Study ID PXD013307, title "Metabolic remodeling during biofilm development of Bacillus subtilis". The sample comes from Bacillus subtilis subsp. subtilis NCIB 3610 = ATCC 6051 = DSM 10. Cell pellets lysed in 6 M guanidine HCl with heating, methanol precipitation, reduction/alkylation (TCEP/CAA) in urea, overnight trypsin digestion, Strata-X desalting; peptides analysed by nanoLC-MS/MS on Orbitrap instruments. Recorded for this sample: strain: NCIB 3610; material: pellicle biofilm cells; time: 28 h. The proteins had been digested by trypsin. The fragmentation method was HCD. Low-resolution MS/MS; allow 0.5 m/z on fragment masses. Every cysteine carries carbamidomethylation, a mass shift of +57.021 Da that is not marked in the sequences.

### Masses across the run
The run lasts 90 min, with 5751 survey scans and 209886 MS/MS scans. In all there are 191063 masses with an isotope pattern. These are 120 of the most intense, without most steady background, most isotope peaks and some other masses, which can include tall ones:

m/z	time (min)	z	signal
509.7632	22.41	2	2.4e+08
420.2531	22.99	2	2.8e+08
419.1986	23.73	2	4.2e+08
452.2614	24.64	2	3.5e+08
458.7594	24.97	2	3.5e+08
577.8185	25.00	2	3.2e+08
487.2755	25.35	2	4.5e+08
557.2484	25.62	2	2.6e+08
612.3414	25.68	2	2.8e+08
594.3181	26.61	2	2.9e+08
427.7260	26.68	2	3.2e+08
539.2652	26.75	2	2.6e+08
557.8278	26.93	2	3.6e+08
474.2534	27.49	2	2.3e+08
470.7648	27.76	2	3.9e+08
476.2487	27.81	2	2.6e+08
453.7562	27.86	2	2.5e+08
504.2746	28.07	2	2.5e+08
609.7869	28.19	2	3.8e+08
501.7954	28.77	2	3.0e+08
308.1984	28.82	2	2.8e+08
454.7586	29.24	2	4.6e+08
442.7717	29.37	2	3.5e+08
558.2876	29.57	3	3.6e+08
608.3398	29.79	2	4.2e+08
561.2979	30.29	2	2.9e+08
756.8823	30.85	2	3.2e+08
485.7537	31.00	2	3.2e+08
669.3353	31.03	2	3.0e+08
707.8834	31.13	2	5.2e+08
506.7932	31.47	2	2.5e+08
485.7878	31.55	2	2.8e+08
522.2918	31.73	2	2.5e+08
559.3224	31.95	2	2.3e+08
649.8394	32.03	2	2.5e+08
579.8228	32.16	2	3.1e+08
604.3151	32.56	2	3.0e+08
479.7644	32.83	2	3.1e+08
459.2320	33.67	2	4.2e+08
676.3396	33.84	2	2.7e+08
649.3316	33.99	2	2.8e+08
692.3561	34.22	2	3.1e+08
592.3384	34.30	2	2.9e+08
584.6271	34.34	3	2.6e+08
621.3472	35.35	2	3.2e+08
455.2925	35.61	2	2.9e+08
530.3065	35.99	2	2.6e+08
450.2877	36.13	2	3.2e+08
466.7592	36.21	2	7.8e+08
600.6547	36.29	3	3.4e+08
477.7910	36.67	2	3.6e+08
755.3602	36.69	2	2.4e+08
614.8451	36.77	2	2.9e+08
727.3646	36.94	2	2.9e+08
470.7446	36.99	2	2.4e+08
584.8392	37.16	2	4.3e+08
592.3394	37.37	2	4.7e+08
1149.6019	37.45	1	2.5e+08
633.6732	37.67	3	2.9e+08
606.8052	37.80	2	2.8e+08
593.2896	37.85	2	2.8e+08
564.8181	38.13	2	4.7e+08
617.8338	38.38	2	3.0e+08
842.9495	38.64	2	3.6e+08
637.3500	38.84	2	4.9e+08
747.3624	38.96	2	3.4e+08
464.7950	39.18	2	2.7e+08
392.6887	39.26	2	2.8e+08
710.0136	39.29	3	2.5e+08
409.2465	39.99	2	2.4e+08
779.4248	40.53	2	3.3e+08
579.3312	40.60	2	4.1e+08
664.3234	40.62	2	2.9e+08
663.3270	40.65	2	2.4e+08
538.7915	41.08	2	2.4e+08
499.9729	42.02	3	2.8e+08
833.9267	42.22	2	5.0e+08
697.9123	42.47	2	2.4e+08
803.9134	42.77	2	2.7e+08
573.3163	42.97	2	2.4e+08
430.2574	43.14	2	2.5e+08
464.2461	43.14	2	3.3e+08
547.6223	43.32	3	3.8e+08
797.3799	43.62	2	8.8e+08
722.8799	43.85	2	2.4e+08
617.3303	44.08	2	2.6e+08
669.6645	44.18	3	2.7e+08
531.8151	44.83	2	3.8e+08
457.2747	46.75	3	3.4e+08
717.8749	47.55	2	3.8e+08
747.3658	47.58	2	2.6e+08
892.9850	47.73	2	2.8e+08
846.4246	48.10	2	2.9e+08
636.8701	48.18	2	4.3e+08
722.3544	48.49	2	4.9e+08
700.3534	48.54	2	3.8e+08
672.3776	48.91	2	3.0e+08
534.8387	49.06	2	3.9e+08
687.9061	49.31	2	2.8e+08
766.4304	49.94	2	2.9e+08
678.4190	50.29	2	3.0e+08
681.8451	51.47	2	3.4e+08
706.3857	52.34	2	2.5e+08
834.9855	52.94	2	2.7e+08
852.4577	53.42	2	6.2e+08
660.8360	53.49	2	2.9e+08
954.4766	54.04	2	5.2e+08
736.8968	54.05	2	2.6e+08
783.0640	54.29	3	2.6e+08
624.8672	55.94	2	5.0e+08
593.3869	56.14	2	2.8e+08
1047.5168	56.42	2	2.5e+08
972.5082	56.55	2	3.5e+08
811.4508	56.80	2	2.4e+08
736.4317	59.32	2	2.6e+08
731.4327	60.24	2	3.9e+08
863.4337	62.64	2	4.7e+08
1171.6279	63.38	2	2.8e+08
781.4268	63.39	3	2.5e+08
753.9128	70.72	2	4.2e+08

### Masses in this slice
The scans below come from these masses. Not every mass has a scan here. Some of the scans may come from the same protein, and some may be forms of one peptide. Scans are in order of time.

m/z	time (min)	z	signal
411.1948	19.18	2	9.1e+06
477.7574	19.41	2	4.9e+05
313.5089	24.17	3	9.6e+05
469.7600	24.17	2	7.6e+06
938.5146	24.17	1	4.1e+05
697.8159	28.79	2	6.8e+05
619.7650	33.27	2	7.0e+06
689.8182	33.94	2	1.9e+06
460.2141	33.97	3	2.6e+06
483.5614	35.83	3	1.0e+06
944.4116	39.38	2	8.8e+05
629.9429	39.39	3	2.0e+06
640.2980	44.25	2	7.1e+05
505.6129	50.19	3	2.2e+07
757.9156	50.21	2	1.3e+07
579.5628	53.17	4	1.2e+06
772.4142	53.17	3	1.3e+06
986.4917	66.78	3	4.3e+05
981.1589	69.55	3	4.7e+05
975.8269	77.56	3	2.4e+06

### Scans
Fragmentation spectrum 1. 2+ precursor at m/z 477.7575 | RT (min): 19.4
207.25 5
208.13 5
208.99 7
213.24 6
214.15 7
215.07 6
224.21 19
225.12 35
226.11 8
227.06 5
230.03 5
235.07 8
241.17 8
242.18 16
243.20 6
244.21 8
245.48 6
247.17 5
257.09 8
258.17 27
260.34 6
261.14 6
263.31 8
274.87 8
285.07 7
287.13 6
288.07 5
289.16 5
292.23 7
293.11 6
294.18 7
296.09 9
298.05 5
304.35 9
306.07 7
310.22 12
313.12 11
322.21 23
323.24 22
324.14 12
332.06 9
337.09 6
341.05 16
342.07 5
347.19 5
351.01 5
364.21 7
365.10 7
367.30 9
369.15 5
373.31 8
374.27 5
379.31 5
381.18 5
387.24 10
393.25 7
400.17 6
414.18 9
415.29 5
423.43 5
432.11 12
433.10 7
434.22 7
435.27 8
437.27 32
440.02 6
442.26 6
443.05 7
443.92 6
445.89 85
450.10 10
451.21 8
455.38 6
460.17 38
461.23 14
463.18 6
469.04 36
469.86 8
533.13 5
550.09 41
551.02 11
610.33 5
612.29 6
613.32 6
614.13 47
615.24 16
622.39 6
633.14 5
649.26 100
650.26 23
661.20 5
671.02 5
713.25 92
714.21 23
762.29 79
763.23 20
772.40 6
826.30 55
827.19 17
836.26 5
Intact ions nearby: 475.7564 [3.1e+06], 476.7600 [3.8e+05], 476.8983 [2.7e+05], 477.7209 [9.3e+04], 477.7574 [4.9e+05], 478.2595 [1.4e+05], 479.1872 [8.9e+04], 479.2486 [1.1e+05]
Candidate sequences:
1. KLVYEM(+15.99)R - 0.99
Source protein: Coproheme decarboxylase (chdC, P39645)
Ion assignments: y5 713.25, b6-H2O 762.29, y6 826.30, y4 614.13, p-H2O 2+ 469.04, b2-NH3 225.12, y2 322.21, y5 13C 714.21, b6-H2O 13C 763.23, b2-H2O 224.21, y6 13C 827.19, b2 242.18, b3 341.05, a3 313.12, a2 214.15

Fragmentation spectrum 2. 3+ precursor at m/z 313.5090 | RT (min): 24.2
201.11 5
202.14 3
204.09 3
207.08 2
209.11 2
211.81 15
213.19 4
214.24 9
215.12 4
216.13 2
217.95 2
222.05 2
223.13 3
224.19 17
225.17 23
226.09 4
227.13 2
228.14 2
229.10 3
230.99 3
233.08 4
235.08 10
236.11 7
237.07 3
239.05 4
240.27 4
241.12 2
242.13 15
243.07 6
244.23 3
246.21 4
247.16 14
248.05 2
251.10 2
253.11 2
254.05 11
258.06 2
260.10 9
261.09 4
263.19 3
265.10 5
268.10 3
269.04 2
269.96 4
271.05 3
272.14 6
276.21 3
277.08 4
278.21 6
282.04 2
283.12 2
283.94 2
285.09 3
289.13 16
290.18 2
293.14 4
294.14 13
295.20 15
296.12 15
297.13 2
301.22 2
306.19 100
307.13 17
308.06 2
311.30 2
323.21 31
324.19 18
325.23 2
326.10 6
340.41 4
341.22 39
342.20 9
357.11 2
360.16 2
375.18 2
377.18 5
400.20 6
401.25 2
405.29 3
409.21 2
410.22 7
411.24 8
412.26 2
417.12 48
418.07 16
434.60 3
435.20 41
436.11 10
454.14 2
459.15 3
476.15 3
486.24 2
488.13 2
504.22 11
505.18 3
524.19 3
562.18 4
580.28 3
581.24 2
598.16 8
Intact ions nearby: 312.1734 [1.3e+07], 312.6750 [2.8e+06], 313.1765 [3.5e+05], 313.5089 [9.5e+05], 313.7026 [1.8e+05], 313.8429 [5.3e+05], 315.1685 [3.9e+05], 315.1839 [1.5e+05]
Compared with scan 1, this peptide measures about 16.00 Da lighter. Recurring here: that scan's b2 and b3. Moved by the same mass: scan 1's y2 to 306.19, y4 to 598.16.
Candidate sequences:
1. KLVYEMR - 0.95
Source protein: Coproheme decarboxylase (chdC, P39645)
Ion assignments: y2 306.19, y3-H2O 417.12, y3 435.20, b3 341.22, b3-H2O 323.21, b2-NH3 225.17, b2-H2O 224.19, y2-NH3 289.13, y3-H2O 13C 418.07, b2 242.13, b4 504.22, y3 13C 436.11, a2 214.24, y4 598.16, b4 13C 505.18

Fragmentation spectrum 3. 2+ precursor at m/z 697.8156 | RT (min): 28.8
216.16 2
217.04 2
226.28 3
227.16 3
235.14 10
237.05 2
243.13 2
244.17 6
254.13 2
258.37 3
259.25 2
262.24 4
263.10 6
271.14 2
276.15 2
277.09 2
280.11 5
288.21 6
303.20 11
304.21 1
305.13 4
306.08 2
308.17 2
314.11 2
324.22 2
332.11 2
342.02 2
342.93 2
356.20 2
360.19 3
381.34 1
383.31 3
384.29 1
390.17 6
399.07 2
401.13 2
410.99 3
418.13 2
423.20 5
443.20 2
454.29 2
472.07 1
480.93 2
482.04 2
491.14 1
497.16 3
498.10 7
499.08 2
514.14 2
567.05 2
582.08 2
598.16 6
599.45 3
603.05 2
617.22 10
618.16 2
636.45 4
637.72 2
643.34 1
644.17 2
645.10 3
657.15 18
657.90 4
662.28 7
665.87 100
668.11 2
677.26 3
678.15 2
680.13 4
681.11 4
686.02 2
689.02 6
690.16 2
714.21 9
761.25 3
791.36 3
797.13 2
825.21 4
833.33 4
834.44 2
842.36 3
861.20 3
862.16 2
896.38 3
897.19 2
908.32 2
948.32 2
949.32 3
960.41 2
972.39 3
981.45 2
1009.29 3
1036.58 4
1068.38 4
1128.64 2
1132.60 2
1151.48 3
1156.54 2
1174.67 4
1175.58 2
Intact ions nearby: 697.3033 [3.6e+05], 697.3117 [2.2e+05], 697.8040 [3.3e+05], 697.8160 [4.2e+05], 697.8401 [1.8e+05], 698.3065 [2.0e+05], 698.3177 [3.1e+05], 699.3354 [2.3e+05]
Candidate sequences:
1. YVCFYPM(+15.99)DKR - 0.90
Source protein: Coproheme decarboxylase (chdC, P39645)
Ion assignments: y2 303.20, a2 235.14, y5 662.28, b2 263.10, b3 423.20, y7 972.39, y8 1132.60

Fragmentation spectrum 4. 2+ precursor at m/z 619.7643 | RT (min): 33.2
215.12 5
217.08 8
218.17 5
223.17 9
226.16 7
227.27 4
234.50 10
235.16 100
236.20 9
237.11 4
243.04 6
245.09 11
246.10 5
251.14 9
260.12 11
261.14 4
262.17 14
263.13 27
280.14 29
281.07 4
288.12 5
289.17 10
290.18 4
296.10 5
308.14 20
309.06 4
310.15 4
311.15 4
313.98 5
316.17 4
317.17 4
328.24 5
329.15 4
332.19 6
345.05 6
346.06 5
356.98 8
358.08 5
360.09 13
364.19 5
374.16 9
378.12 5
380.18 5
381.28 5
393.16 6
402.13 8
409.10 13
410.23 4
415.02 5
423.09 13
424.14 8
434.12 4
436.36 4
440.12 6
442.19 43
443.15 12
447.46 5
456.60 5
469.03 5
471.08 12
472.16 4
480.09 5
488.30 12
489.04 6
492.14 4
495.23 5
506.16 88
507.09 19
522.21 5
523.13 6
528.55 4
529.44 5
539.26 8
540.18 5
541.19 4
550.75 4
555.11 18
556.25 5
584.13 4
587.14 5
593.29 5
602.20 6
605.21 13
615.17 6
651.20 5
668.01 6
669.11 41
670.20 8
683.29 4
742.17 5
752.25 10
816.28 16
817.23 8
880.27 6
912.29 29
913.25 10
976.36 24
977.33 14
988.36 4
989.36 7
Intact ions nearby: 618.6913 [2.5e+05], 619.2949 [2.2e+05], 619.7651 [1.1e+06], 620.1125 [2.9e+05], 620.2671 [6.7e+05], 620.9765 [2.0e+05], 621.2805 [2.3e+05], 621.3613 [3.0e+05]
Compared with scan 3, this peptide measures about 156.10 Da lighter. The peaks in common include scan 3's b2 and b3. Moved by the same mass: that scan's y5 to 506.16 (y4 here), y7 to 816.28 (y6 here), y8 to 976.36 (y7 here).
Candidate sequences:
1. YVCFYPM(+15.99)DK - 0.99
Source protein: Coproheme decarboxylase (chdC, P39645)
Ion assignments: a2 235.16, y4 506.16, y5 669.11, b2 263.13, y7 976.36, y4 13C 507.09, y6 816.28, y2 262.17, b7 977.33, y3 409.10, b3 423.09, b2-H2O or y2-NH3 245.09, y5 13C 670.20, y6 13C 817.23, y5-H2O 651.20, y3 13C 410.23

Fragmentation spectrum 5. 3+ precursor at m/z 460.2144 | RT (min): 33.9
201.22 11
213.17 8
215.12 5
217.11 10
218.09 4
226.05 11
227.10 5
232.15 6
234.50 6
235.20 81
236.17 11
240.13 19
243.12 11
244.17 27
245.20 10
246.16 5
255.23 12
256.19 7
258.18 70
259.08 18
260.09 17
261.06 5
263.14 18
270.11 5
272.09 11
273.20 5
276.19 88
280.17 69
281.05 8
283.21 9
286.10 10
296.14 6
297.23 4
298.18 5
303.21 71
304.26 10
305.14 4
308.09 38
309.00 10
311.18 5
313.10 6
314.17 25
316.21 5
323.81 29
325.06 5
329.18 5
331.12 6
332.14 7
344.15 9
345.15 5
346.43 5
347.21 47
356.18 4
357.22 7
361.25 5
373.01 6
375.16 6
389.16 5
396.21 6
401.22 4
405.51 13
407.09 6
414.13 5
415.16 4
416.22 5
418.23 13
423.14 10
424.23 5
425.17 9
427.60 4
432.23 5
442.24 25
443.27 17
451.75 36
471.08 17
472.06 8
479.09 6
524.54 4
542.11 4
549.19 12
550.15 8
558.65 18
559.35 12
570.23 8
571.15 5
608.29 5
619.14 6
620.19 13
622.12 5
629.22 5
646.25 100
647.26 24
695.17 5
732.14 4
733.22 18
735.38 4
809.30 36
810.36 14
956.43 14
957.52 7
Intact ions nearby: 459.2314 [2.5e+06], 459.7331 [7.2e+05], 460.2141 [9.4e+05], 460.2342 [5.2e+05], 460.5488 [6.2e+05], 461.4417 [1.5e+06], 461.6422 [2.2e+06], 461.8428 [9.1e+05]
Relative to scan 3, the neutral mass is about 16.00 Da lighter. The peaks in common include scan 3's b2, b3 and y2. Shifted by that mass: that scan's y5 to 646.25, y7 to 956.43.
Candidate sequences:
1. YVCFYPMDKR - 0.99
Source protein: Coproheme decarboxylase (chdC, P39645)
Ion assignments: y5 646.25, a2 235.20, y2 303.21, y6 809.30, y5 2+ 323.81, y5 13C 647.26, b5 733.22, y8 2+ 558.65, b2 263.14, y7 956.43, y6 13C 810.36, y3 418.23, y4 549.19, y2-NH3 286.10, b3 423.14, b4 570.23, y7 13C 957.52, y9 2+ 608.29

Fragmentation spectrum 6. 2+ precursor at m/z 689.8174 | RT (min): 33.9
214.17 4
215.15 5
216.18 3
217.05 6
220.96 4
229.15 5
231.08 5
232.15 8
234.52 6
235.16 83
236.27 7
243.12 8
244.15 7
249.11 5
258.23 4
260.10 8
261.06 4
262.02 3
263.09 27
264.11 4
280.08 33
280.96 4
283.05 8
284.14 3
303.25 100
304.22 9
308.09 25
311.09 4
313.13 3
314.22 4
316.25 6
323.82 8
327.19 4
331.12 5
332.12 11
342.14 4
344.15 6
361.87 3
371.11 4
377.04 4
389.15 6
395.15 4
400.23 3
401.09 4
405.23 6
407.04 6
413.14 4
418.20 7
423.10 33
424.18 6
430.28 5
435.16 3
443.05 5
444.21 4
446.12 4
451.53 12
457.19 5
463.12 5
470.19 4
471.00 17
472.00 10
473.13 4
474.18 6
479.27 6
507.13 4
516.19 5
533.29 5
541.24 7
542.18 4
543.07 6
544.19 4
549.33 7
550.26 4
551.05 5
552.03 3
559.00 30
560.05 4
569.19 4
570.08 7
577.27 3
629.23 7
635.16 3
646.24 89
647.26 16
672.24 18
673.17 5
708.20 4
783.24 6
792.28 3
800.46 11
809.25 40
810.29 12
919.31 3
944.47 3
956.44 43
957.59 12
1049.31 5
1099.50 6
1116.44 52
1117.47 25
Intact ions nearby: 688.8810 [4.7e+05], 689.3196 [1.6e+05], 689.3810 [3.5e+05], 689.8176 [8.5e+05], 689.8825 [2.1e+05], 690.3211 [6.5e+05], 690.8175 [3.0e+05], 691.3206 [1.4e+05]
Same neutral mass as scan 5, at another charge and at about the same time. Recurring here: scan 5's y2, y3, y4, y5, y5 2+, y6, y7 and y8 2+.
Candidate sequences:
1. YVCFYPMDKR - 0.99
Source protein: Coproheme decarboxylase (chdC, P39645)
Ion assignments: y2 303.25, y5 646.24, a2 235.16, y8 1116.44, y7 956.44, y6 809.25, b3 423.10, y8 2+ 559.00, b2 263.09, y8 13C 1117.47, y5 13C 647.26, y7 13C 957.59, y6 13C 810.29, y5 2+ 323.82, y3 418.20, y4 549.33, y5-NH3 629.23, b3 13C 424.18, a3 395.15, y6-NH3 792.28

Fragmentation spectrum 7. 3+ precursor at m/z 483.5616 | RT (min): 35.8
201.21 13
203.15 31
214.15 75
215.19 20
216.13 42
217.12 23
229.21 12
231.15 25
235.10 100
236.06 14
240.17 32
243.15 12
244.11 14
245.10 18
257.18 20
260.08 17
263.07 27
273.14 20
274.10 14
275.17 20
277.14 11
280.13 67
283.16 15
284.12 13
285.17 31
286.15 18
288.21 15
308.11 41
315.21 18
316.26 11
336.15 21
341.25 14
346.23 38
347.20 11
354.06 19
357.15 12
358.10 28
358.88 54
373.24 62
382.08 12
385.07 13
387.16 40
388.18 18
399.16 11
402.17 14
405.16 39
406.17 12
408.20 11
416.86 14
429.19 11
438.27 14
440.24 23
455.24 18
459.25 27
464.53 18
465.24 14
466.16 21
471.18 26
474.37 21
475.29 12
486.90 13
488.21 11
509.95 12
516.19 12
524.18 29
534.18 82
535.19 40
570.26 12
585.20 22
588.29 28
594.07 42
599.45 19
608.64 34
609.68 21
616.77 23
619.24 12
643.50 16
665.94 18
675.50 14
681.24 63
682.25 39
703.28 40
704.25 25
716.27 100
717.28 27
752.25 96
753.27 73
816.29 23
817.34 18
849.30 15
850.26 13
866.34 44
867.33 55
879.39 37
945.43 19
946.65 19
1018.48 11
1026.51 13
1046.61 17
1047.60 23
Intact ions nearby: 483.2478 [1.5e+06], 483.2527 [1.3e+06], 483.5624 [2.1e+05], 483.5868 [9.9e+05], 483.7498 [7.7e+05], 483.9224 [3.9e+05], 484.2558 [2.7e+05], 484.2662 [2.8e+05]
Relative to scan 5, the neutral mass is about 70.04 Da heavier. The peaks in common include that scan's b2 and b4. Moved by the same mass, divided by the ion's charge: that scan's y2 to 373.24, y3 to 488.21, y4 to 619.24, y5 to 716.27, y5 2+ to 358.88.
Candidate sequences:
1. YVCFYPMDK(+70.04)R - 0.55
2. anything else - 0.45
Source protein: Coproheme decarboxylase (chdC, P39645), if the peptide is right
Ion assignments: a2 235.10, y5 716.27, y2 373.24, y5 2+ 358.88, y8 2+ 594.07, b3-H2O 405.16, y6 879.39, b2 263.07, y5 13C 717.28, y6 2+ 440.24, y9 2+ 643.50, y7 1026.51, y4 619.24, b3-H2O 13C 406.17, b4 570.26, y3 488.21

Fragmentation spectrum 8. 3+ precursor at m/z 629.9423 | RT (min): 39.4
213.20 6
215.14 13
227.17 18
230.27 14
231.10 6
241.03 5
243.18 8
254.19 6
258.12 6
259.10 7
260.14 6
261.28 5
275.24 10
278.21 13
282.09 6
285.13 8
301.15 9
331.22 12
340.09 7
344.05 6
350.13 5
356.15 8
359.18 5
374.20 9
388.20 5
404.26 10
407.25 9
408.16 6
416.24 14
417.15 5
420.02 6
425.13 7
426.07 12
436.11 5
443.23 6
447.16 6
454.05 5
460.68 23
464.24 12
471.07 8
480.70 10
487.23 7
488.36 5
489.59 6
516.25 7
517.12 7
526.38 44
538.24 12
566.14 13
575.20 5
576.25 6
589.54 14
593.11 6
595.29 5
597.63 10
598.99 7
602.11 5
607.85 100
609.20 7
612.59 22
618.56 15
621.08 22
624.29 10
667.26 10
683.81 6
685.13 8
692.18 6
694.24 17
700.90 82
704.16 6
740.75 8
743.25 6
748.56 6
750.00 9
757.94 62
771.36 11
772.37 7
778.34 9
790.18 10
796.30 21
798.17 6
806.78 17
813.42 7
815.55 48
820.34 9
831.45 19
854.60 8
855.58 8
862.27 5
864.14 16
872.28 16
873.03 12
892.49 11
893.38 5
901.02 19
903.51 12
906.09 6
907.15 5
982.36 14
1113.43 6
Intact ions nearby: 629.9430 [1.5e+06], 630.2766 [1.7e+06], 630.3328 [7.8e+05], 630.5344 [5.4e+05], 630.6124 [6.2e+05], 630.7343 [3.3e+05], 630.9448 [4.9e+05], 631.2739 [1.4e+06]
Candidate sequences:
1. SGNDNWYMLSMEERR - 0.99
Source protein: Coproheme decarboxylase (chdC, P39645)
Ion assignments: y9 2+ 607.85, y10 2+ 700.90, y11 2+ 757.94, y12 2+ 815.55, y8 2+ 526.38, y7 2+ 460.68, y14 2+ 901.02, y13 2+ 872.28, y4 589.54, y2 331.22, p-H2O 3+ 624.29, y6 2+ 404.26, b4 374.20, b4-H2O 356.15, b3 259.10

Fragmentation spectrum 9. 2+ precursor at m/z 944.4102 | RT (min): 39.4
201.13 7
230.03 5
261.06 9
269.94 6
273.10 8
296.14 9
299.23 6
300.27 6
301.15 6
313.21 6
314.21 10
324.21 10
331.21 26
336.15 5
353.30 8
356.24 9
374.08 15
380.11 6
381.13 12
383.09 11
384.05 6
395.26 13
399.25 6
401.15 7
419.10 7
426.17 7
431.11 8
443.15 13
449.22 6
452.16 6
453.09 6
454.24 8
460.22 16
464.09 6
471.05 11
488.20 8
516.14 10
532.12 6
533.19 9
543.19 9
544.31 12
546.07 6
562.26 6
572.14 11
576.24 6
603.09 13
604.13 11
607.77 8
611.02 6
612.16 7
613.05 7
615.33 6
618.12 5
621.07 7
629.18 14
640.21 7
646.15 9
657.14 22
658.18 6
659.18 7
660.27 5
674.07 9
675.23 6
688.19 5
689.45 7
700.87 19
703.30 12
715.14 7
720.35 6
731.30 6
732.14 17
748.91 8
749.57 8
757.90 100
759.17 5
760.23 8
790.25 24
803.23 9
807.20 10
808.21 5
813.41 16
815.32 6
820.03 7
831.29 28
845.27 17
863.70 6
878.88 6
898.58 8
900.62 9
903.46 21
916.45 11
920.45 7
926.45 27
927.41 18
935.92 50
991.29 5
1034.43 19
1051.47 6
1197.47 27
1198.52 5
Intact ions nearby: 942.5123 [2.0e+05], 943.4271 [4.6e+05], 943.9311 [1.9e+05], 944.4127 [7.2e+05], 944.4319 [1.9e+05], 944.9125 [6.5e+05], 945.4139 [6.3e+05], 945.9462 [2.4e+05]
Same neutral mass as scan 8, at another charge and at about the same time. Shared peaks include that scan's b4, y2, y9 2+, y10 2+ and y11 2+.
Candidate sequences:
1. SGNDNWYMLSMEERR - 0.99
Source protein: Coproheme decarboxylase (chdC, P39645)
Ion assignments: y11 2+ 757.90, y9-NH3 1197.47, y2 331.21, y6-NH3 790.25, b6-NH3 657.14, y7-NH3 903.46, y8-NH3 1034.43, y10 2+ 700.87, y3 460.22, b4 374.08, y3-NH3 443.15, y5-NH3 703.30, b5-NH3 471.05, y2-NH3 314.21, y6 807.20, b4-H2O 356.24, a6 646.15, b6 674.07, y9 2+ 607.77, b5 488.20, y7 920.45, y8 1051.47, b6-NH3 13C 658.18, y2-H2O 313.21, y5 720.35, y6 13C 808.21, y9-NH3 13C 1198.52

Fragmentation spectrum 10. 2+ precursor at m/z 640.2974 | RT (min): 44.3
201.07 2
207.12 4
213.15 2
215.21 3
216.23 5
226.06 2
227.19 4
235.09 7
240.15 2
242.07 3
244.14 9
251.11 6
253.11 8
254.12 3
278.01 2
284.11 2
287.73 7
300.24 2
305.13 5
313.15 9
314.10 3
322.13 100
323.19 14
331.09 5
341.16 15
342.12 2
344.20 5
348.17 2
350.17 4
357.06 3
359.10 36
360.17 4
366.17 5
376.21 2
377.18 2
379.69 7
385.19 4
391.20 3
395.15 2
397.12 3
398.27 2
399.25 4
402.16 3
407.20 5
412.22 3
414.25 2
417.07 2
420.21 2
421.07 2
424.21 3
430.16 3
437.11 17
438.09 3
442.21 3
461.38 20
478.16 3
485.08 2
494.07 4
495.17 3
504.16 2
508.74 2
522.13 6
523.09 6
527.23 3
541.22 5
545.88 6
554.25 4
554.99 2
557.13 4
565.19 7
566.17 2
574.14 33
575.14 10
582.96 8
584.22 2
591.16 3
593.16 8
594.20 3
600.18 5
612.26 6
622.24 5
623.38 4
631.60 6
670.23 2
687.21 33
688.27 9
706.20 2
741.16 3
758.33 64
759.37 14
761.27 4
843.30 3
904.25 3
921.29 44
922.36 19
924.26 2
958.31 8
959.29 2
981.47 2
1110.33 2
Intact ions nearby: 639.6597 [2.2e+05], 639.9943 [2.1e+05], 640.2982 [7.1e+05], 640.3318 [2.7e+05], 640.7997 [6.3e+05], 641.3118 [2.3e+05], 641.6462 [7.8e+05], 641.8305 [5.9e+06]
Candidate sequences:
1. DGWYALHDFR - 0.99
Source protein: Coproheme decarboxylase (chdC, P39645)
Ion assignments: y2 322.13, y6 758.33, y7 921.29, b3 359.10, y4 574.14, y5 687.21, y7 2+ 461.38, y7 13C 922.36, y3 437.11, b3-H2O 341.16, y6 13C 759.37, y9 2+ 582.96, b5 593.16, b8 958.31, b4 522.13, y2-NH3 305.13, a3 331.09, b3 13C 360.17, y4-NH3 557.13, y3 13C 438.09, b7 843.30, b5 13C 594.20, b6 706.20, b4-H2O 504.16, y5-NH3 670.23, b8 13C 959.29

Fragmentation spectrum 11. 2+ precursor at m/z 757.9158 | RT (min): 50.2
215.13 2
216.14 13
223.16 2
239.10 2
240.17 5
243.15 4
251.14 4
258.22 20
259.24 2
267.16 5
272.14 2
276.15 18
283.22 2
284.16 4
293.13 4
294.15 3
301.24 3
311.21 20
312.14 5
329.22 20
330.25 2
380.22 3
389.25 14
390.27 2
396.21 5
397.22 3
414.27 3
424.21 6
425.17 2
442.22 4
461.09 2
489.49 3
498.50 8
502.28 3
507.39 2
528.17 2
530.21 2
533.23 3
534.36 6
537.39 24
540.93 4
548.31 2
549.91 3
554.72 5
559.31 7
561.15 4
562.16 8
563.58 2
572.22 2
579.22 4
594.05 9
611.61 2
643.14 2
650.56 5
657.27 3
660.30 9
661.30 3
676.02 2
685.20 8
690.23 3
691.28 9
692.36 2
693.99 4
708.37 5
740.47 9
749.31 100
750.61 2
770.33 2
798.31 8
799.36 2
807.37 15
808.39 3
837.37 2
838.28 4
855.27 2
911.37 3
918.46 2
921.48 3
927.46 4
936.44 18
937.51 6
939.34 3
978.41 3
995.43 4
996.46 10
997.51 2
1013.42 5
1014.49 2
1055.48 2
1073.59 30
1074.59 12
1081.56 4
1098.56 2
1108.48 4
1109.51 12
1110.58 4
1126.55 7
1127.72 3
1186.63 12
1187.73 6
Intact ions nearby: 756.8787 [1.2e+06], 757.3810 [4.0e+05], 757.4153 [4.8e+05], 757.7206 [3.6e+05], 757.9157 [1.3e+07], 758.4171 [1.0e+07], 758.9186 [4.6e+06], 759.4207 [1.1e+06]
Candidate sequences:
1. QSIIHEFTGLLEK - 0.99
Source protein: Coproheme decarboxylase (chdC, P39645)
Ion assignments: p-H2O 2+ 749.31, y9 1073.59, y9 2+ 537.39, b3-H2O 311.21, b3 329.22, y2-H2O 258.22, y8 936.44, y2 276.15, y7 807.37, y3 389.25, b2 216.14, y9 13C 1074.59, y10 1186.63, b10-NH3 1109.51, b9-NH3 996.46, b6-NH3 691.28, y6 660.30, y10 2+ 594.05, b5-NH3 562.16, y5 559.31, b10 1126.55, y8 13C 937.51, b4-H2O 424.21, y10 13C 1187.73, b9 1013.42, b6 708.37, b10-H2O 1108.48, b9-H2O 995.43, b4 442.22, b5 579.22, b10-NH3 13C 1110.58, y7 13C 808.39, y6 13C 661.30, a4 414.27, y4 502.28, a3 301.24, b10 13C 1127.72, y8-H2O 918.46, b9-NH3 13C 997.51, b7-H2O 837.37, b6-NH3 13C 692.36, y3 13C 390.27, b9 13C 1014.49

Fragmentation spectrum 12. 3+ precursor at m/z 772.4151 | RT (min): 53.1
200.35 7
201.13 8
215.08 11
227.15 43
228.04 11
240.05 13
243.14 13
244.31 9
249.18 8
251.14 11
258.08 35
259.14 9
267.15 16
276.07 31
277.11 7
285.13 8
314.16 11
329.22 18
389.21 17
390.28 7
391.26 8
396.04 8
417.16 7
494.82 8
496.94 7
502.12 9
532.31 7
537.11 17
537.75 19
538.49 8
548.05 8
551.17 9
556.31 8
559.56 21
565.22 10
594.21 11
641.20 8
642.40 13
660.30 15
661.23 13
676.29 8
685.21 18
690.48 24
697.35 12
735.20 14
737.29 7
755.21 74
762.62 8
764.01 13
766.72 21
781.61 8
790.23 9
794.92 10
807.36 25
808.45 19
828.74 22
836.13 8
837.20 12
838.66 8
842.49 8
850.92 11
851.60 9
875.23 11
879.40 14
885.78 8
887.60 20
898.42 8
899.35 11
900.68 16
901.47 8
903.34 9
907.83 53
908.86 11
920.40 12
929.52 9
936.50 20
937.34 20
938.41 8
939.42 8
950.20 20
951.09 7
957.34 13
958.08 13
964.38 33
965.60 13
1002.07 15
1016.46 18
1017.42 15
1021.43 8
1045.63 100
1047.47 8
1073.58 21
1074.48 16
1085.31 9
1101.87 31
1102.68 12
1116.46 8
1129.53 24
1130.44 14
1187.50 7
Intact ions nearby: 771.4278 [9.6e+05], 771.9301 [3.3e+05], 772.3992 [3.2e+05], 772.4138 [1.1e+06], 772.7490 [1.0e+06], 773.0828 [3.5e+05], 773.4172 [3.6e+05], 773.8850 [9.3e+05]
Against scan 11, this peptide measures about 800.41 Da heavier. The peaks in common include that scan's y2, y3, y6, y7, y8 and y9. Moved by the same mass: scan 11's b2 to 1016.46 (b9 here), b3 to 1129.53 (b10 here).
Candidate sequences:
1. LLSSDERQSIIHEFTGLLEK - 0.99
Source protein: Coproheme decarboxylase (chdC, P39645)
Ion assignments: b13 2+ 755.21, b16 2+ 907.83, b2 227.15, y2-H2O 258.08, b17 2+ 964.38, y19 2+ 1101.87, y2 276.07, y7 807.36, b12 2+ 690.48, b10 1129.53, p-H2O 3+ 766.72, y9 1073.58, y8 936.50, b9 1016.46, y3 389.21, y15 2+ 900.68, y9 13C 1074.48, y6 660.30, b10 13C 1130.44, b15 2+ 879.40, y16 2+ 958.08, b3 314.16, b10 2+ 565.22, b19 2+ 1085.31, b8 929.52, y14 2+ 836.13, b10-H2O 2+ 556.31

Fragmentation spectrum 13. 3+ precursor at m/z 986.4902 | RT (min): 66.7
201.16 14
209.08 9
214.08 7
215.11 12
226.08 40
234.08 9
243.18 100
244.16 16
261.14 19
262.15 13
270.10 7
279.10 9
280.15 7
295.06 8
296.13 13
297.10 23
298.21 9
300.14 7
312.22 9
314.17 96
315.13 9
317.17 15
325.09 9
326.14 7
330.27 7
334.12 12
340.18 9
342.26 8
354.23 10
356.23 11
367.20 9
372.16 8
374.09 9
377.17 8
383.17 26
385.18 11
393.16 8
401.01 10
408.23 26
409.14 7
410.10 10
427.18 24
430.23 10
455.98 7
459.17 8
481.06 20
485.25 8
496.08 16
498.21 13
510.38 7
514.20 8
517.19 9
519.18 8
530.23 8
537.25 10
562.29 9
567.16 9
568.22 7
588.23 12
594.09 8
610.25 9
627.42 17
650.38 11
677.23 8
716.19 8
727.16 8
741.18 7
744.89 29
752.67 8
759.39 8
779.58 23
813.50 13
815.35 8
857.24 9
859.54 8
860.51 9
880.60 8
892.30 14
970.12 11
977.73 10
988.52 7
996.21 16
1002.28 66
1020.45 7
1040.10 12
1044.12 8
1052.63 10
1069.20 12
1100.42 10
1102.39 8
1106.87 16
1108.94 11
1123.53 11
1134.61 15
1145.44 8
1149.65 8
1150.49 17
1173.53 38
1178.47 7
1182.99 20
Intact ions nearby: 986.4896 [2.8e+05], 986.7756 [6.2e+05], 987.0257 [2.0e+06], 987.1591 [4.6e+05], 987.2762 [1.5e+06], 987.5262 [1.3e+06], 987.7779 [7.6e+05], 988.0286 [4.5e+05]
Candidate sequences:
1. ADFM(+15.99)LM(+15.99)ILRPTMEELNQIELEFNK - 0.99
Source protein: Coproheme decarboxylase (chdC, P39645)
Ion assignments: y2-H2O 243.18, y19-H2O 2+ 1173.53, y3 408.23, y6 779.58, b4 481.06, y19 2+ 1182.99, y2 261.14, y16 2+ 996.21, y9 1134.61, y7 892.30, b3 334.12, y5 650.38, b9 1123.53, y17 2+ 1052.63, y4 537.25, b9 2+ 562.29, b12 2+ 727.16, b5 594.09, y3 13C 409.14, b6 741.18, y8 1020.45

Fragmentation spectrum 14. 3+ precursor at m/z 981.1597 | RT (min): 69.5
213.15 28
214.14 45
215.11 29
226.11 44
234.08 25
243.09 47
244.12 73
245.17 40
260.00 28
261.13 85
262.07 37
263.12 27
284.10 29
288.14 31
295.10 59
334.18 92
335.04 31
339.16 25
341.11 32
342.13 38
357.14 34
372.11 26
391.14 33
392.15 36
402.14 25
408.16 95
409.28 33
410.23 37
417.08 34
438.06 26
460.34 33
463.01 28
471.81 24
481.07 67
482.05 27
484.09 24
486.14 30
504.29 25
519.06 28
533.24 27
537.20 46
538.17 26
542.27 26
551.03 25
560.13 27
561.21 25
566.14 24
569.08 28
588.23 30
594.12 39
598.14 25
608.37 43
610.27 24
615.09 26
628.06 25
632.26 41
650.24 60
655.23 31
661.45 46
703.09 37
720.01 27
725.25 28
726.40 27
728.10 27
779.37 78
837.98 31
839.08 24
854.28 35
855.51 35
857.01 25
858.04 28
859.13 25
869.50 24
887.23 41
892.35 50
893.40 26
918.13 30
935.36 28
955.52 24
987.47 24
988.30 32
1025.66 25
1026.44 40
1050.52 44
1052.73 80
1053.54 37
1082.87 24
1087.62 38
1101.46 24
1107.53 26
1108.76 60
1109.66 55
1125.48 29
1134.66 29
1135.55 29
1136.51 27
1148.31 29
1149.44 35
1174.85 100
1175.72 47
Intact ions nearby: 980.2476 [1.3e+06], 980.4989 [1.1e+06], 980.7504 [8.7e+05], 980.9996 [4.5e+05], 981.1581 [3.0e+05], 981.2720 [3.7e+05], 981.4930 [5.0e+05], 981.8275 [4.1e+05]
Against scan 13, the neutral mass is about 15.99 Da lighter. Recurring here: that scan's y2, y3, y4, y5, y6, y7, y9 and y17 2+. Moved by the same mass, divided by the ion's charge: that scan's b6 to 725.25, b9 to 1107.53, y19 2+ to 1174.85.
Candidate sequences:
1. ADFM(+15.99)LMILRPTMEELNQIELEFNK - 0.95
Source protein: Coproheme decarboxylase (chdC, P39645)
Ion assignments: y19 2+ 1174.85, y3 408.16, b3 334.18, y2 261.13, y17 2+ 1052.73, y6 779.37, b4 481.07, y5 650.24, y7 892.35, y2-H2O 243.09, y4 537.20, b5 594.12, y3 13C 409.28, y15 2+ 918.13, y9 1134.66, b6 725.25, b4 13C 482.05, b9 1107.53, y7 13C 893.40, b17 2+ 1025.66, y14 2+ 869.50

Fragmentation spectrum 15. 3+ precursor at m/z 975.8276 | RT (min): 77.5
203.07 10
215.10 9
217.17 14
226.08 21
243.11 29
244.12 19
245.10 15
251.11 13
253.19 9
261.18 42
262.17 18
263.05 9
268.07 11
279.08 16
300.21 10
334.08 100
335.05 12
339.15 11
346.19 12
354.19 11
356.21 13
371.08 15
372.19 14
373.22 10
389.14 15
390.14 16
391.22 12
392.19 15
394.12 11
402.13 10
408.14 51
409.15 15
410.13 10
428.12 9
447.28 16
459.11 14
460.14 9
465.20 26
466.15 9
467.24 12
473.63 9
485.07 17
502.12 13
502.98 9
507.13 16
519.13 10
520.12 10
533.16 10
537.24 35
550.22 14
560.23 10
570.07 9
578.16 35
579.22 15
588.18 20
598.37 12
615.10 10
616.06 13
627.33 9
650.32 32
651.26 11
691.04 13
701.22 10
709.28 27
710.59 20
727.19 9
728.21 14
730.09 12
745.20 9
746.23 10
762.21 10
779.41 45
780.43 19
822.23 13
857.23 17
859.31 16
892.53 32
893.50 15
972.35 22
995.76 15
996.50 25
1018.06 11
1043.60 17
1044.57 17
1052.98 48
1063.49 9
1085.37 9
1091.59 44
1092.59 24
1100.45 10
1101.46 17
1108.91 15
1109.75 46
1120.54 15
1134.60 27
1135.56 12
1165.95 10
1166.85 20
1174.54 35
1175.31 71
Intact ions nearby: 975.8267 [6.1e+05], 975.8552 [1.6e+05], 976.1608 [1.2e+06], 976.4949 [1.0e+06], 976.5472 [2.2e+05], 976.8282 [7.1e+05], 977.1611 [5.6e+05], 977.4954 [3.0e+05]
Relative to scan 14, this peptide measures about 16.00 Da lighter. Shared peaks include that scan's y3, y4, y5, y6, y7, y9, y17 2+ and y19 2+. Moved by the same mass: that scan's b4 to 465.20, b5 to 578.16, b6 to 709.28, b9 to 1091.59.
Candidate sequences:
1. ADFMLMILRPTMEELNQIELEFNK - 0.99
Source protein: Coproheme decarboxylase (chdC, P39645)
Ion assignments: b3 334.08, y3 408.14, y17 2+ 1052.98, y6 779.41, b9 1091.59, y2 261.18, y4 537.24, y19 2+ 1174.54, b5 578.16, y7 892.53, y5 650.32, y2-H2O 243.11, y9 1134.60, b6 709.28, b4 465.20, b9 13C 1092.59, y6 13C 780.43, b5 13C 579.22, y3 13C 409.15, y7 13C 893.50, y9 13C 1135.56, y5 13C 651.26, b5-H2O 560.23, b4 13C 466.15

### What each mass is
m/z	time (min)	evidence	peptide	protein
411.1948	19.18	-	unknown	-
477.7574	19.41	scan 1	KLVYEM(+15.99)R	chdC
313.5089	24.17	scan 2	KLVYEMR	chdC
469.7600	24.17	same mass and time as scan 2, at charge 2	KLVYEMR	chdC
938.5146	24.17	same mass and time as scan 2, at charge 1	KLVYEMR	chdC
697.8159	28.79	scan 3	YVCFYPM(+15.99)DKR	chdC
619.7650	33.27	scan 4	YVCFYPM(+15.99)DK	chdC
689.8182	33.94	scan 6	YVCFYPMDKR	chdC
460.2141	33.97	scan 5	YVCFYPMDKR	chdC
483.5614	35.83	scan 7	YVCFYPMDK(+70.04)R (uncertain)	chdC, if the peptide is right
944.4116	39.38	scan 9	SGNDNWYMLSMEERR	chdC
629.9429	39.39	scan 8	SGNDNWYMLSMEERR	chdC
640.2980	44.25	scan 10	DGWYALHDFR	chdC
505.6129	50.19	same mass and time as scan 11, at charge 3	QSIIHEFTGLLEK	chdC
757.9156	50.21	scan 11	QSIIHEFTGLLEK	chdC
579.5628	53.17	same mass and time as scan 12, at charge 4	LLSSDERQSIIHEFTGLLEK	chdC
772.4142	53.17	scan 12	LLSSDERQSIIHEFTGLLEK	chdC
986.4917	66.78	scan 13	ADFM(+15.99)LM(+15.99)ILRPTMEELNQIELEFNK	chdC
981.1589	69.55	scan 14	ADFM(+15.99)LMILRPTMEELNQIELEFNK	chdC
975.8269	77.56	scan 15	ADFMLMILRPTMEELNQIELEFNK	chdC

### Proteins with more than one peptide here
- Scans 1, 2, 3, 4, 5, 6, 8, 9, 10, 11, 12, 13, 14 and 15: 8 peptides of Coproheme decarboxylase (chdC, P39645). These scans cover residues 15-24, 33-52, 74-97, 146-155, 157-171 and 217-223 of its 254 residues. Scan 7 may belong here too.